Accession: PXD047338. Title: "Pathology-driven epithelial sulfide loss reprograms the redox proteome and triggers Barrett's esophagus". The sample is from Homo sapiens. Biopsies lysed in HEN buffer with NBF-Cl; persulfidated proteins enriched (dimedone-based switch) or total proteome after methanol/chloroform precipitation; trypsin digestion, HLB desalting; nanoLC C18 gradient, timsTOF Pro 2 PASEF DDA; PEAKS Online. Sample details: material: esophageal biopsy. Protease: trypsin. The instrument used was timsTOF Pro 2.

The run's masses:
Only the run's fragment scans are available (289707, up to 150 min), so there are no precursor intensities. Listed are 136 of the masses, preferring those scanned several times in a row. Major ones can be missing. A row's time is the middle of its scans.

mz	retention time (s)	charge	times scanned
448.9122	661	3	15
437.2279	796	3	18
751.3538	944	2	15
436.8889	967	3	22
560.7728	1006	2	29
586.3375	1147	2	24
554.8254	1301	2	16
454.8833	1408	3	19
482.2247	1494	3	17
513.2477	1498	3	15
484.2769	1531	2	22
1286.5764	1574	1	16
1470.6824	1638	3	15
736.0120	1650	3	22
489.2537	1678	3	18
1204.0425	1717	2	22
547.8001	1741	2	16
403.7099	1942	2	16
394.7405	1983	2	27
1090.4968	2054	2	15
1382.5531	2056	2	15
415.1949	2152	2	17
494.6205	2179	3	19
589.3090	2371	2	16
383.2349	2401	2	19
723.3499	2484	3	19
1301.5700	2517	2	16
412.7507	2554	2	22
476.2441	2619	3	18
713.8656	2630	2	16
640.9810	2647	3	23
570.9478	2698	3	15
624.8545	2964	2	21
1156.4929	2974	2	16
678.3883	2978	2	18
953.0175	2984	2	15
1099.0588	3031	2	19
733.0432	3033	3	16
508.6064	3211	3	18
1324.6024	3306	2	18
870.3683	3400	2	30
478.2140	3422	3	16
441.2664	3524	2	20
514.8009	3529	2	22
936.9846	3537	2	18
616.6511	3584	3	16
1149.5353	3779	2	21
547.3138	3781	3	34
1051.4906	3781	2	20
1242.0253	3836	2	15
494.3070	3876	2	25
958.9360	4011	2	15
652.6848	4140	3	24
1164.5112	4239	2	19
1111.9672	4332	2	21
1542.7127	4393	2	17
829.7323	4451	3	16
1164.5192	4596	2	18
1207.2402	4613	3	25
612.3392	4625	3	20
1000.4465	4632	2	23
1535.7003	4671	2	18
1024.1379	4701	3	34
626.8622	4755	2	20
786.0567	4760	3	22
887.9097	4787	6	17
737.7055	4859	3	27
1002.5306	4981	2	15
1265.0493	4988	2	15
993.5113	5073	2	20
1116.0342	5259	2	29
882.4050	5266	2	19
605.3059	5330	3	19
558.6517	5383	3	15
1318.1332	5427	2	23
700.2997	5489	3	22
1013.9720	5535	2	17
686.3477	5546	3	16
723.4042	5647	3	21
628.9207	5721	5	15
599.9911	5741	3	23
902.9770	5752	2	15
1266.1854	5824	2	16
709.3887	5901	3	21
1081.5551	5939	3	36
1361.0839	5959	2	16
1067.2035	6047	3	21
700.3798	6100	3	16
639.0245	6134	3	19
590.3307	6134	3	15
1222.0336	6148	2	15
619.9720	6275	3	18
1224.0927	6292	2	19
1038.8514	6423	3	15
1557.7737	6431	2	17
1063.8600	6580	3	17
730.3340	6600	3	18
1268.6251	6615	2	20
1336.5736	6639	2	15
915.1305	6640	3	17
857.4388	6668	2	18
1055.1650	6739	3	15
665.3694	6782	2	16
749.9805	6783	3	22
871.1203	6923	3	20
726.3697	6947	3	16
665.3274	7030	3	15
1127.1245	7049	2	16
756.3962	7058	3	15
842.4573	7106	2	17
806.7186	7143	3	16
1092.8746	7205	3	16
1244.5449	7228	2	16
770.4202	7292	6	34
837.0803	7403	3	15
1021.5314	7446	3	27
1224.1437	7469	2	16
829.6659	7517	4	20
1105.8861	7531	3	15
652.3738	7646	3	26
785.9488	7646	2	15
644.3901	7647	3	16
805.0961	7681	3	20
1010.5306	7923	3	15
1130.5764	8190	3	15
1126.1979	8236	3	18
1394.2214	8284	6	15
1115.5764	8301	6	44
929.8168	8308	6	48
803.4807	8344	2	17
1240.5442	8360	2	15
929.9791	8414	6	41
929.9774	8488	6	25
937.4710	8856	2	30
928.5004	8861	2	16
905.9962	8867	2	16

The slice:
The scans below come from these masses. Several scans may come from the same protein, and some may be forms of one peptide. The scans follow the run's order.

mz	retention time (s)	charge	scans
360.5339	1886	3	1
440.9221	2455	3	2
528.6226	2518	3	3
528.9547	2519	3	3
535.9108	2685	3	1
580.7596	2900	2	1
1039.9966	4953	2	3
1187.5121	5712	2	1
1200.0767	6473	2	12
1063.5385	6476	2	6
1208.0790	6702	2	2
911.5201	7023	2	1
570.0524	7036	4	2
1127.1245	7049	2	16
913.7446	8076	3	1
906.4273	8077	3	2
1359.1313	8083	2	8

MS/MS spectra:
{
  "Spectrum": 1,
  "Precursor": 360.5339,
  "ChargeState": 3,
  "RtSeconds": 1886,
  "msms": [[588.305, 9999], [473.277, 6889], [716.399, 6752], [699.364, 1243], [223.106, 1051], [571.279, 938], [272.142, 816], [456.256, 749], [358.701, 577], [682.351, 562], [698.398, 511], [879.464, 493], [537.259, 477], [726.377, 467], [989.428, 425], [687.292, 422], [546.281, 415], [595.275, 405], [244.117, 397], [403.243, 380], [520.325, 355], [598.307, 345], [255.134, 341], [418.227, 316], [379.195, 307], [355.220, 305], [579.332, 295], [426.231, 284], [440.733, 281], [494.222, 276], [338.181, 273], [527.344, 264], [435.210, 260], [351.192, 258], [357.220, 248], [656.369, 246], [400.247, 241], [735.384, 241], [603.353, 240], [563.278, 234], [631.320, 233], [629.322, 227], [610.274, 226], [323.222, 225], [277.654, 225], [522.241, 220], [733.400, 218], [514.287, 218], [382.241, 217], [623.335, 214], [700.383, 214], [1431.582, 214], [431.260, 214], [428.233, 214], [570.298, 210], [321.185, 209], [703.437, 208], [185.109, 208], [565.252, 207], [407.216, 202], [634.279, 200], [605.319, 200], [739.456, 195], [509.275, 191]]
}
Putative IDs: {"ISYKDAINR": 0.99}
Peak labels:
y6++	358.701
int(SYK)	379.195
y4-NH3	456.256
y4	473.277
int(SYKD)	494.222
y5-H2O	570.298
y5-NH3	571.279
y5	588.305
y6-H2O	698.398
y6-NH3	699.364
y6	716.399
y7	879.464

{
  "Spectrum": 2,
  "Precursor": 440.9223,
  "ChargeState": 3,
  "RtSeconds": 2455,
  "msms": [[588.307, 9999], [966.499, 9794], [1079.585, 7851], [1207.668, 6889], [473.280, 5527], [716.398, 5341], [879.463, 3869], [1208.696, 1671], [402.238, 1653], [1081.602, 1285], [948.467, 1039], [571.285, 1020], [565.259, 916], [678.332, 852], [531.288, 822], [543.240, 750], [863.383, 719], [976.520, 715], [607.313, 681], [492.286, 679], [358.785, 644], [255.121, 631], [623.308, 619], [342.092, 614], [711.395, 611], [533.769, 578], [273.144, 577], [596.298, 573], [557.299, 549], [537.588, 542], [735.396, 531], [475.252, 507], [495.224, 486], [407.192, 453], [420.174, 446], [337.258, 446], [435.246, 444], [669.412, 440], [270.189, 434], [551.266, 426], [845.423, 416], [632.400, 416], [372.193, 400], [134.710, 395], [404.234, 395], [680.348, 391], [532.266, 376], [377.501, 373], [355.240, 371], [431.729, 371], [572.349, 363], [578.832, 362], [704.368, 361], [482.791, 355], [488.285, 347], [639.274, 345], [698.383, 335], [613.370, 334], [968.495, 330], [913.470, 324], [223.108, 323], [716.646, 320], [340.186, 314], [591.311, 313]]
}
Relative to scan 1, the neutral mass is about 241.17 Da heavier. Shared peaks include scan 1's y4, y5, y6 and y7.
Putative IDs: {"LKISYKDAINR": 0.99}
Peak labels:
b3-H2O	337.258
y3	402.238
int(YKD)	407.192
y7-NH3++	431.729
prec-NH3+++	435.246
y4	473.280
y9-H2O++	531.288
y5-NH3	571.285
y5	588.307
y6-H2O	698.383
y6	716.398
y7	879.463
y8-H2O	948.467
y8	966.499
y9	1079.585
y10	1207.668

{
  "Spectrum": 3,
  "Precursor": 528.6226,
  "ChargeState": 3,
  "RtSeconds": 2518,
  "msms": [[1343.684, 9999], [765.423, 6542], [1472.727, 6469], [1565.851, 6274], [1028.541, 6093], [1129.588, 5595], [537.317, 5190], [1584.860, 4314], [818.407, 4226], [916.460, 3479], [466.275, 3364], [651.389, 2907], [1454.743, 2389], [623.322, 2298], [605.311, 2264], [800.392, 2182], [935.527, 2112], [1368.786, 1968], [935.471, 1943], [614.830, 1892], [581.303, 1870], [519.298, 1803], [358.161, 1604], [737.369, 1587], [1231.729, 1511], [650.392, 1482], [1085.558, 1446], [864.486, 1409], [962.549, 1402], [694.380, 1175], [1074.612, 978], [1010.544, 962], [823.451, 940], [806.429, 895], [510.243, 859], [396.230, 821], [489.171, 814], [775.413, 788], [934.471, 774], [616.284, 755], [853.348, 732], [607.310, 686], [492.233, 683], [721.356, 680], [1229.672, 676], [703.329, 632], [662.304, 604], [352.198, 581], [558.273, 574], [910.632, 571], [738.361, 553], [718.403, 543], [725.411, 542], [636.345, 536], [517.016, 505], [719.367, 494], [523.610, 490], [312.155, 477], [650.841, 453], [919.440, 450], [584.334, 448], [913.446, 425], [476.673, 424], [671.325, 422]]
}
Putative IDs: {"ESHRLPVDIAYKR": 0.99}
Peak labels:
int(PVD)	312.155
y3	466.275
b4-H2O	492.233
b4	510.243
y4	537.317
b5-H2O	605.311
b5	623.322
y5	650.392
y6	765.423
y7	864.486
b8-H2O	916.460
b8	934.471
y9	1074.612
Probably mixed in: IEDVTPIPSDSTRR (3+, m/z 529.28): b3 358.161, y4 519.298, b5 558.273, y6 721.356, y7 818.407, y9 1028.541, y10 1129.588, y12 1343.684, y13 1472.727

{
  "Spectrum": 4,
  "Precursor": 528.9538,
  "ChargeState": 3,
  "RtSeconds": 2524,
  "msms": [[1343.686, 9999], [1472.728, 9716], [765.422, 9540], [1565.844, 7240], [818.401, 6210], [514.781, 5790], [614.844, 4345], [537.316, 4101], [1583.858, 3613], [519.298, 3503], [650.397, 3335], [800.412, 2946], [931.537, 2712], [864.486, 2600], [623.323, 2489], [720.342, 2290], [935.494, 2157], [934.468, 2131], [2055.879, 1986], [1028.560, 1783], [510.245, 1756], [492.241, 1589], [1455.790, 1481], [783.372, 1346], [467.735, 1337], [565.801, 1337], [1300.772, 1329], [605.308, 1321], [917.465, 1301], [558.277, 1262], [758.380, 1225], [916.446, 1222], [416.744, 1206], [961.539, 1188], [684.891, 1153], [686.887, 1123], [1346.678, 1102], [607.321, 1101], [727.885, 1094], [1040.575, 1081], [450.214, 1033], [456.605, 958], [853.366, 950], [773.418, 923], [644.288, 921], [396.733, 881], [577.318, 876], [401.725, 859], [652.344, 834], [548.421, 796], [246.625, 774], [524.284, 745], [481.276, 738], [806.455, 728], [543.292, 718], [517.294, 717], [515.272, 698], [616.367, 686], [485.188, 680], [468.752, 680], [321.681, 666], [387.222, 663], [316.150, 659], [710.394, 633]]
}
Putative IDs: {"ESHRLPVDIAYKR via the M+1 peak": 0.90}
Peak labels:
b8++	467.735
y8++	481.276
b4	510.245
b9-H2O++	515.272
y4-H2O	519.298
b9++	524.284
y4	537.316
b5-H2O	605.308
b5	623.323
y5	650.397
y6	765.422
y7	864.486
b8-H2O	916.446
b8	934.468
y8	961.539
prec	1583.858

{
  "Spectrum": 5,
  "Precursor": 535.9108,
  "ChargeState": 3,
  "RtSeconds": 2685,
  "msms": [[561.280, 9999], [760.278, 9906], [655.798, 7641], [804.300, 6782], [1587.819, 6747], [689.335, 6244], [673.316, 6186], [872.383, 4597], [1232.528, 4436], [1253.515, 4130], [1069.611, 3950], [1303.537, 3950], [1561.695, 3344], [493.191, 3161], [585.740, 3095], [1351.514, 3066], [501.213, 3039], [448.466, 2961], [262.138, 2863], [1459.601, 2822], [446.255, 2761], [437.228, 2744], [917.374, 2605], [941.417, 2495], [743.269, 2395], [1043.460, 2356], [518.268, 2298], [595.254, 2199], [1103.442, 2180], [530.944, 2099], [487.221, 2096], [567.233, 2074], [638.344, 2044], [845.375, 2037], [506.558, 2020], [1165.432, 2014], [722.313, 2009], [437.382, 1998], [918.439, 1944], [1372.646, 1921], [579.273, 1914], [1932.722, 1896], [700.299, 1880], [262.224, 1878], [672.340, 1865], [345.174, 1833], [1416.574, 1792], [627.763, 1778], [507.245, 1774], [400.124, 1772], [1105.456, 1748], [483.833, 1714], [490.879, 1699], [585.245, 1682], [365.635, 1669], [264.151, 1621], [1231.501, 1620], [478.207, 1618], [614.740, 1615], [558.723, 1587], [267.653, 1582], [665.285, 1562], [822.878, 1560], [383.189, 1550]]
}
Putative IDs: {"KTGSQYDIQDAIDK, carrying an aluminium ion in place of three protons (+23.958 Da) at an undetermined site": 0.90}
Peak labels:
y2	262.138
y6++	345.174
y4	446.255
y5	561.280
y6	689.335
b7	804.300
b8	917.374
y8	941.417
b11	1231.501
y10	1232.528
b13	1459.601

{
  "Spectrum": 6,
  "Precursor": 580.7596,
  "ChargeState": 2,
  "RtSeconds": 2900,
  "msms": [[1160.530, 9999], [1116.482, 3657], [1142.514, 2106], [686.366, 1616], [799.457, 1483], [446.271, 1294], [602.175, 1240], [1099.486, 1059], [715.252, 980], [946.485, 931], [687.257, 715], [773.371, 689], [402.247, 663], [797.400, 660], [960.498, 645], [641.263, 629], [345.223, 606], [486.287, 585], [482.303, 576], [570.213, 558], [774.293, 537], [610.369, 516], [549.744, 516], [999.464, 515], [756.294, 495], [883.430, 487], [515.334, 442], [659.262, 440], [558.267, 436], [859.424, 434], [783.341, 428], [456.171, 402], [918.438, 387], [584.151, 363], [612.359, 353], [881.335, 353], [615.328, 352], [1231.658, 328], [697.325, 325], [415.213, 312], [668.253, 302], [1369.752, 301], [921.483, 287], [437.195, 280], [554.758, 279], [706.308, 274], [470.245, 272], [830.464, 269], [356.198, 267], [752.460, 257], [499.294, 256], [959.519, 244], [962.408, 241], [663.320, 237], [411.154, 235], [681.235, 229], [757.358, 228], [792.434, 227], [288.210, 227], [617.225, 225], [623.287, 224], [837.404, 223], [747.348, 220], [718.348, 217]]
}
Putative IDs: unidentified

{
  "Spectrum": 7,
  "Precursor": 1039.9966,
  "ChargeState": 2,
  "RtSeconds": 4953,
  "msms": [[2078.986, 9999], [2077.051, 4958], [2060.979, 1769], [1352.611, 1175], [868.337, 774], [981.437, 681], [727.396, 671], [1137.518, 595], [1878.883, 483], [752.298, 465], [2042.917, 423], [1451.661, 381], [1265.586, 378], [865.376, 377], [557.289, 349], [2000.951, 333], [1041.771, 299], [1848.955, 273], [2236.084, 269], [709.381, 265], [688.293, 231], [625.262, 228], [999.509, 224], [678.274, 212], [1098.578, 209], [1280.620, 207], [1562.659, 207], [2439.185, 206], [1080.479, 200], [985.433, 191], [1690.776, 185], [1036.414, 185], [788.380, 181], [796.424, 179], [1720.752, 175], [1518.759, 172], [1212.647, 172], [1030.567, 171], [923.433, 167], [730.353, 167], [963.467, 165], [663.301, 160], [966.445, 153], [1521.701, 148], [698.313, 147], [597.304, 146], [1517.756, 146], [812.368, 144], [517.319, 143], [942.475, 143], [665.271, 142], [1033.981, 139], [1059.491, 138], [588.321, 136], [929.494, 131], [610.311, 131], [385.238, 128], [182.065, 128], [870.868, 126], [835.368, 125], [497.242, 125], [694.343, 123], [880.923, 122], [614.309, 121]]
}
Putative IDs: {"LSLQDAVSQGVIDQDM[+31.9898]ATR": 0.85}
Peak labels:
b5	557.289
b6-H2O	610.311
y5	625.262
b7-H2O	709.381
b7	727.396
b8-H2O	796.424
y7	868.337
b9	942.475
y8	981.437
b10	999.509
y9	1080.479
b11	1098.578
y10	1137.518
y11	1265.586
y12	1352.611
y13	1451.661
y17	1878.883
prec	2078.986

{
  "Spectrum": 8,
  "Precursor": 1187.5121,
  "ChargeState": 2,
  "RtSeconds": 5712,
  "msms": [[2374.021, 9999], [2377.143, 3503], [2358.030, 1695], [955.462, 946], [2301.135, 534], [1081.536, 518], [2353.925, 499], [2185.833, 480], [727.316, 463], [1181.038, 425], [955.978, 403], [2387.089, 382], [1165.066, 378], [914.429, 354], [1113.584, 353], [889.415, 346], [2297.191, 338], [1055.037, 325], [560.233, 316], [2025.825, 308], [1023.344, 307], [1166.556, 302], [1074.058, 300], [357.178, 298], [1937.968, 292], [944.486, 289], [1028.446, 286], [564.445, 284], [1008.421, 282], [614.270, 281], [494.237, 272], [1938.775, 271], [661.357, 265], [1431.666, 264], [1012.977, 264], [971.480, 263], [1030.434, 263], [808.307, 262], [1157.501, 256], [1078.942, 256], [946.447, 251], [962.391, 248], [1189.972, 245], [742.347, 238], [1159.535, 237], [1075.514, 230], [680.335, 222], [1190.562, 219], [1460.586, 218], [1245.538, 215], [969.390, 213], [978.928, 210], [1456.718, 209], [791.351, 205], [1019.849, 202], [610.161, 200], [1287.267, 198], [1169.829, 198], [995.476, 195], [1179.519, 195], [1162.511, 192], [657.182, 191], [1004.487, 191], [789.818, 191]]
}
Putative IDs: {"ISFDNEYFNQSDFSSVAM[+15.9949]TR": 0.60}
Peak labels:
y4	494.237
b5-NH3	560.233
y11-NH3++	614.270
y6	680.335
y8	914.429
y18-NH3++	1078.942
b12	1460.586
prec	2374.021

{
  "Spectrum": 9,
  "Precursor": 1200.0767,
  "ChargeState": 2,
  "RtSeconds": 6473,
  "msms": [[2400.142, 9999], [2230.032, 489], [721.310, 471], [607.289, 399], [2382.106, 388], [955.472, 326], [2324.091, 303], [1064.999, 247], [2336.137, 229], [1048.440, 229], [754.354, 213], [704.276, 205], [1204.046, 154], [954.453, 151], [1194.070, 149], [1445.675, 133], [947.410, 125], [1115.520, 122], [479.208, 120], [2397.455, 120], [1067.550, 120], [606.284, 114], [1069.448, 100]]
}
Putative IDs: {"AVTGYNDPETGNIISLFQAM[+15.9949]NK": 0.90}
Peak labels:
b6	606.284
y5	607.289
b7-NH3	704.276
b7	721.310
y6	754.354
b9	947.410
y8	954.453
b10	1048.440
y9	1067.550
b14	1445.675

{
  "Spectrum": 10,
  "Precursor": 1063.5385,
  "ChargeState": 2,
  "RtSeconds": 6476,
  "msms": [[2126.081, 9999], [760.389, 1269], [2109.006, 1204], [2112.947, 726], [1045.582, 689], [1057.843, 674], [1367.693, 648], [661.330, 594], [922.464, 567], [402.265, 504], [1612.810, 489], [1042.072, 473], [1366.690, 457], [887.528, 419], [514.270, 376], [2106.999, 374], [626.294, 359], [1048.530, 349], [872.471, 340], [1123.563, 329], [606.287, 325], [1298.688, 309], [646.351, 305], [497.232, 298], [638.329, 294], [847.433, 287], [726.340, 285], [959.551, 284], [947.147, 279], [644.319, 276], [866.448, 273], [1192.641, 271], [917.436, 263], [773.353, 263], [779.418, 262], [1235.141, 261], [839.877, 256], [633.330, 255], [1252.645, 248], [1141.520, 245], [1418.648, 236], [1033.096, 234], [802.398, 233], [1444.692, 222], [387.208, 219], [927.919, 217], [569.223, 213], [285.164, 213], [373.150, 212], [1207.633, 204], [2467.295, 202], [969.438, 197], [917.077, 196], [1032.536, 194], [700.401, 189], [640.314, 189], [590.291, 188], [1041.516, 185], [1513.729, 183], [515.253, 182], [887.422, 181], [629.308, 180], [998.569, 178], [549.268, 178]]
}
Putative IDs: {"NAVTQFVSSM[+15.9949]SASADVLALAK": 0.90}
Peak labels:
y4	402.265
b5-NH3	497.232
b5	514.270
b6	661.330
b7	760.389
b8	847.433
y9	887.528
b9-NH3	917.436
y11	1045.582
y12	1192.641
y14	1366.690
y14 isotope	1367.693
y16	1612.810
prec	2126.081

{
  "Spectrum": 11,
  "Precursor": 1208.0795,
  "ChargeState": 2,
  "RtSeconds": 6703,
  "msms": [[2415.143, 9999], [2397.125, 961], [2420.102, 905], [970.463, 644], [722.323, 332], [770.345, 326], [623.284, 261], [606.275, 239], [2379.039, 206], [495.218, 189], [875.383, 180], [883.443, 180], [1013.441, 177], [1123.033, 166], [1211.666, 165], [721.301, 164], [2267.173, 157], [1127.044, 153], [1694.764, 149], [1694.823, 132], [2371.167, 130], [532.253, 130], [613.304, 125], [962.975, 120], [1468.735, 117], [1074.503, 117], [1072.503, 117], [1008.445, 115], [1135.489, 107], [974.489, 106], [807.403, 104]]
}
Putative IDs: {"AVTGYNDPETGNIISLFQAM[+31.9898]NK": 0.40}
Peak labels:
y4	495.218
b6	606.275
y5	623.284
b7	721.301
y6	770.345
y7	883.443
y8	970.463
y19++	1072.503
y20++	1123.033
y13	1468.735
y15	1694.823
prec	2415.143

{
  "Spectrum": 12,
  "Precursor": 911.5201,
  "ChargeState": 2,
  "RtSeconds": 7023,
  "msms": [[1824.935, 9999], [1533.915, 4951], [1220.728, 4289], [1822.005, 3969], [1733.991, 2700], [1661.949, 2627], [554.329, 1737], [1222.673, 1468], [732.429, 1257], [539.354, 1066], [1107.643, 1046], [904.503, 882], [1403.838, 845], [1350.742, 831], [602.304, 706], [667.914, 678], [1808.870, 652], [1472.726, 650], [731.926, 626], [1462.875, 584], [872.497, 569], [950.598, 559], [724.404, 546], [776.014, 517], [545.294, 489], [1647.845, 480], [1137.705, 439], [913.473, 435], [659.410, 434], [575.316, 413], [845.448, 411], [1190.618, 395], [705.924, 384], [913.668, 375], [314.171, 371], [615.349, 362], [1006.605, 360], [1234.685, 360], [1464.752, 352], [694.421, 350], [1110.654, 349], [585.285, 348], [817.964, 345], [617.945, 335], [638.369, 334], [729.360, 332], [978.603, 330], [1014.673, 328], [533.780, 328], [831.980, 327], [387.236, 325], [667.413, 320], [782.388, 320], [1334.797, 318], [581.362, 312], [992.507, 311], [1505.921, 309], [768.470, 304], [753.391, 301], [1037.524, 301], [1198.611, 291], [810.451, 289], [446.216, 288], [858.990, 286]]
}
Putative IDs: {"IGLVRPGTALELLEAQAA": 0.85}
Peak labels:
int(ALE)	314.171
b5	539.354
b11++	554.329
y6-NH3	585.285
y6	602.304
b13++	667.413
b14++	731.926
y16-NH3++	817.964
b10	978.603
b11	1107.643
b12	1220.728
b14	1462.875
b15	1533.915
b16	1661.949

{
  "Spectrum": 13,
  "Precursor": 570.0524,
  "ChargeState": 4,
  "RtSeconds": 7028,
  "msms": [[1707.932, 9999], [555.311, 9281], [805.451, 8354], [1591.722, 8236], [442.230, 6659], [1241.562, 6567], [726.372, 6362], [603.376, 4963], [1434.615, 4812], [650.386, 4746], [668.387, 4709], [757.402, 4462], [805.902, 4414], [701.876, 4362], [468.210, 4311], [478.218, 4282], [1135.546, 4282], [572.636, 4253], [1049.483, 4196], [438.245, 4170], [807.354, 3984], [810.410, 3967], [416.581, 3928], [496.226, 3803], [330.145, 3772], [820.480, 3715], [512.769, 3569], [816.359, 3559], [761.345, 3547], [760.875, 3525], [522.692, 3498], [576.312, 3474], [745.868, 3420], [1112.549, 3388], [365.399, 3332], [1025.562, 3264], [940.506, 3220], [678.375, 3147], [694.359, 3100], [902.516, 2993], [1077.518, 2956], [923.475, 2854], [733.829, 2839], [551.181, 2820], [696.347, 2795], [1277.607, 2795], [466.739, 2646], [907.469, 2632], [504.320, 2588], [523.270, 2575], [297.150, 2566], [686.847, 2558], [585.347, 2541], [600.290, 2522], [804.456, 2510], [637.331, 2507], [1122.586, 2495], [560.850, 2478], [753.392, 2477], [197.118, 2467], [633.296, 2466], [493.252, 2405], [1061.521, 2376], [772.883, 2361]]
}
Putative IDs: {"LLEAQIASGGVVDPVNSVFLPK + an aluminium ion in place of three protons (+23.958 Da) (site open)": 0.40}
Peak labels:
y4	504.320
b5	555.311
y5	603.376
b6-H2O	650.386
b6	668.387
y14++	726.372
y15-H2O++	760.875
y7	804.456
b10-NH3	923.475
b10	940.506
b13	1277.607

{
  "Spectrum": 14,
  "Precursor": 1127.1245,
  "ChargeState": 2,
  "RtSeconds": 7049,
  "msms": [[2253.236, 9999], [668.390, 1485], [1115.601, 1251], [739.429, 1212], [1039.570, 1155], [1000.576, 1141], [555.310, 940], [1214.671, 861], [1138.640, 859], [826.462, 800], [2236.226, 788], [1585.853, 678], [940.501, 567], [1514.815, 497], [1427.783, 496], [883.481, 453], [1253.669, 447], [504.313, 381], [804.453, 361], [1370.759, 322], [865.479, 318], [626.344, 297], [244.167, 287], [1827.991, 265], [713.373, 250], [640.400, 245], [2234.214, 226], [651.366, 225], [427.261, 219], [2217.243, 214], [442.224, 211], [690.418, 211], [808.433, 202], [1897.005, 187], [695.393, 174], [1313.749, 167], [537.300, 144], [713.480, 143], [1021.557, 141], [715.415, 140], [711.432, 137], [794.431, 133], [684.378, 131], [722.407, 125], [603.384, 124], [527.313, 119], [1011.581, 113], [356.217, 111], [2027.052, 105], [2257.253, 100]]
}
Putative IDs: {"LLEAQIASGGVVDPVNSVFLPK": 0.99}
Peak labels:
y2	244.167
b3	356.217
int(LEAQ)	442.224
y4	504.313
a5	527.313
b5-H2O	537.300
b5	555.310
y5	603.384
a6	640.400
b6-NH3	651.366
b6	668.390
y6	690.418
a7	711.432
b7-NH3	722.407
b7	739.429
y7	804.453
b8	826.462
b9-H2O	865.479
b9	883.481
b10	940.501
y9	1000.576
a11	1011.581
b11-H2O	1021.557
b11	1039.570
y10	1115.601
b12	1138.640
y11	1214.671
b13	1253.669
y12	1313.749
y13	1370.759
y14	1427.783
y15	1514.815
y16	1585.853
b19	1897.005
y20	2027.052
prec	2253.236

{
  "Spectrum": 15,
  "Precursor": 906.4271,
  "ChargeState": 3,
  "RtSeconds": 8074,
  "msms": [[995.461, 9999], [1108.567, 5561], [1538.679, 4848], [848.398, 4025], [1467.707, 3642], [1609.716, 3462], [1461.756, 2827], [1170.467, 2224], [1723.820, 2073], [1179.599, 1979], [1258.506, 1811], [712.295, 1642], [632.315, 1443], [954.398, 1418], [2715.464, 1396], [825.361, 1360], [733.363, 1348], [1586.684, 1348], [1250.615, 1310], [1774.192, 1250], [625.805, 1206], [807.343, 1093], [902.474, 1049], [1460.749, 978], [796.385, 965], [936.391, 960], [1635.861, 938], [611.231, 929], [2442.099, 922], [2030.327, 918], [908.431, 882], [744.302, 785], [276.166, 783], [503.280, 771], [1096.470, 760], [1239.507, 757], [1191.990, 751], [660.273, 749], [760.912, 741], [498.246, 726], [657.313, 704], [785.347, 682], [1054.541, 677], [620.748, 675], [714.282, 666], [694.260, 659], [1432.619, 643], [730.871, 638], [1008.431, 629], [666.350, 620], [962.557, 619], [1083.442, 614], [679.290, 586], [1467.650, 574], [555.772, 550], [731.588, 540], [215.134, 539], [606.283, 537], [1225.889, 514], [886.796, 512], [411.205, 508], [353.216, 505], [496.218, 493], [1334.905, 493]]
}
Putative IDs: {"SSSFSDTLEESSPIAAIFDTENLEK": 0.99}
Peak labels:
int(PIAA)	353.216
y8++	498.246
y4	503.280
b6	611.231
y11++	625.805
y5	632.315
b7-H2O	694.260
y13++	730.871
y6	733.363
b8-H2O	807.343
b8	825.361
y7	848.398
b9-H2O	936.391
b9	954.398
y8	995.461
b10	1083.442
y9	1108.567
b11	1170.467
y10	1179.599
b12-H2O	1239.507
y11	1250.615
y13	1460.749
b14	1467.650
b15	1538.679
b16	1609.716
b23	2442.099

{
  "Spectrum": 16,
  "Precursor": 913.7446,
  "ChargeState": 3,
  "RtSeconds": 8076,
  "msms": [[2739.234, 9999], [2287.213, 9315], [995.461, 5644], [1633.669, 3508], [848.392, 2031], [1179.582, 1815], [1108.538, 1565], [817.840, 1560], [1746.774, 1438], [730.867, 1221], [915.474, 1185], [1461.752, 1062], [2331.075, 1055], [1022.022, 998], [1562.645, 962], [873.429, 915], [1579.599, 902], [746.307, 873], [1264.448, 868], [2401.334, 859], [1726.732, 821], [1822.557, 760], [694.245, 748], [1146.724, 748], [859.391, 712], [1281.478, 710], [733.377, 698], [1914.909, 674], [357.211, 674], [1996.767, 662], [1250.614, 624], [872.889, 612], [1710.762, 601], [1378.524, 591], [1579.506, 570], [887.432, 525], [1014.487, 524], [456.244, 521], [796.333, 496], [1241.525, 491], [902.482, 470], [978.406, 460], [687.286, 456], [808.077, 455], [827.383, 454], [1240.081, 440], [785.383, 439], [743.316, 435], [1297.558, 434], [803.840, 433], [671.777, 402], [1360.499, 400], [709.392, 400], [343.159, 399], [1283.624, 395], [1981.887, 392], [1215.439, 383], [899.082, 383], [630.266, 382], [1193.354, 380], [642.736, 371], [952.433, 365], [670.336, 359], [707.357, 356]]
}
Putative IDs: {"SSSFSDTLEESSPIAAIFDTENLEK + a sodium ion in place of a proton (+21.982 Da) (site open)": 0.40}
Peak labels:
y13++	730.867
y6	733.377
y7	848.392
y8	995.461
y18++	1014.487
y9	1108.538
y10	1179.582
y11	1250.614
y17	1914.909
y21	2331.075
prec	2739.234

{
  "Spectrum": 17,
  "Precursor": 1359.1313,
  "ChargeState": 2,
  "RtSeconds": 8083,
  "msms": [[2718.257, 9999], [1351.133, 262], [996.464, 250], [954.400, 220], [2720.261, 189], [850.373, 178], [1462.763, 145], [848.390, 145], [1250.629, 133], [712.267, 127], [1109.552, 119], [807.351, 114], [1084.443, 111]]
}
Same neutral mass as scan 15, in a different charge state and at about the same time. Recurring here: scan 15's b9, y7 and y11.
Putative IDs: {"SSSFSDTLEESSPIAAIFDTENLEK": 0.60}
Peak labels:
b7	712.267
b8-H2O	807.351
y7	848.390
b9	954.400
y11	1250.629

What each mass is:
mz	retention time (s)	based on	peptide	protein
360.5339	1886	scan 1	ISYKDAINR	DSP
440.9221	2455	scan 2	LKISYKDAINR	DSP
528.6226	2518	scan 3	ESHRLPVDIAYKR	DSP
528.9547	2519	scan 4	ESHRLPVDIAYKR via the M+1 peak	DSP
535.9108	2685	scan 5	KTGSQYDIQDAIDK, carrying an aluminium ion in place of three protons (+23.958 Da) at an undetermined site	DSP
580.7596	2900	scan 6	unknown	-
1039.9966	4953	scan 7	LSLQDAVSQGVIDQDM[+31.9898]ATR	DSP
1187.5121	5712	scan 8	ISFDNEYFNQSDFSSVAM[+15.9949]TR (uncertain)	KIF1B, if the peptide is right
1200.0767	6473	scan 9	AVTGYNDPETGNIISLFQAM[+15.9949]NK	DSP
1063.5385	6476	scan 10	NAVTQFVSSM[+15.9949]SASADVLALAK	UQCRFS1 (or a close relative)
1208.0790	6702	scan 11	AVTGYNDPETGNIISLFQAM[+31.9898]NK (only a guess)	DSP, if the peptide is right
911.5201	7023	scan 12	IGLVRPGTALELLEAQAA	DSP
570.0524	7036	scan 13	LLEAQIASGGVVDPVNSVFLPK with an aluminium ion in place of three protons (+23.958 Da) (unlocalised) (only a guess)	DSP, if the peptide is right
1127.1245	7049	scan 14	LLEAQIASGGVVDPVNSVFLPK	DSP
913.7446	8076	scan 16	SSSFSDTLEESSPIAAIFDTENLEK, carrying a sodium ion in place of a proton (+21.982 Da) at an undetermined site (only a guess)	DSP, if the peptide is right
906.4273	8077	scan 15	SSSFSDTLEESSPIAAIFDTENLEK	DSP
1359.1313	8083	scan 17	SSSFSDTLEESSPIAAIFDTENLEK (uncertain)	DSP, if the peptide is right

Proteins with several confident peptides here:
- Scans 1, 2, 3, 4, 5, 7, 9, 12, 14 and 15: 9 peptides of Desmoplakin (DSP, P15924). These scans cover residues 2124-2145, 2280-2297, 2335-2356, 2382-2394, 2523-2536, 2606-2630, 2669-2687 and 2781-2791 of its 2871 residues. Scans 11, 13, 16 and 17 may belong here too.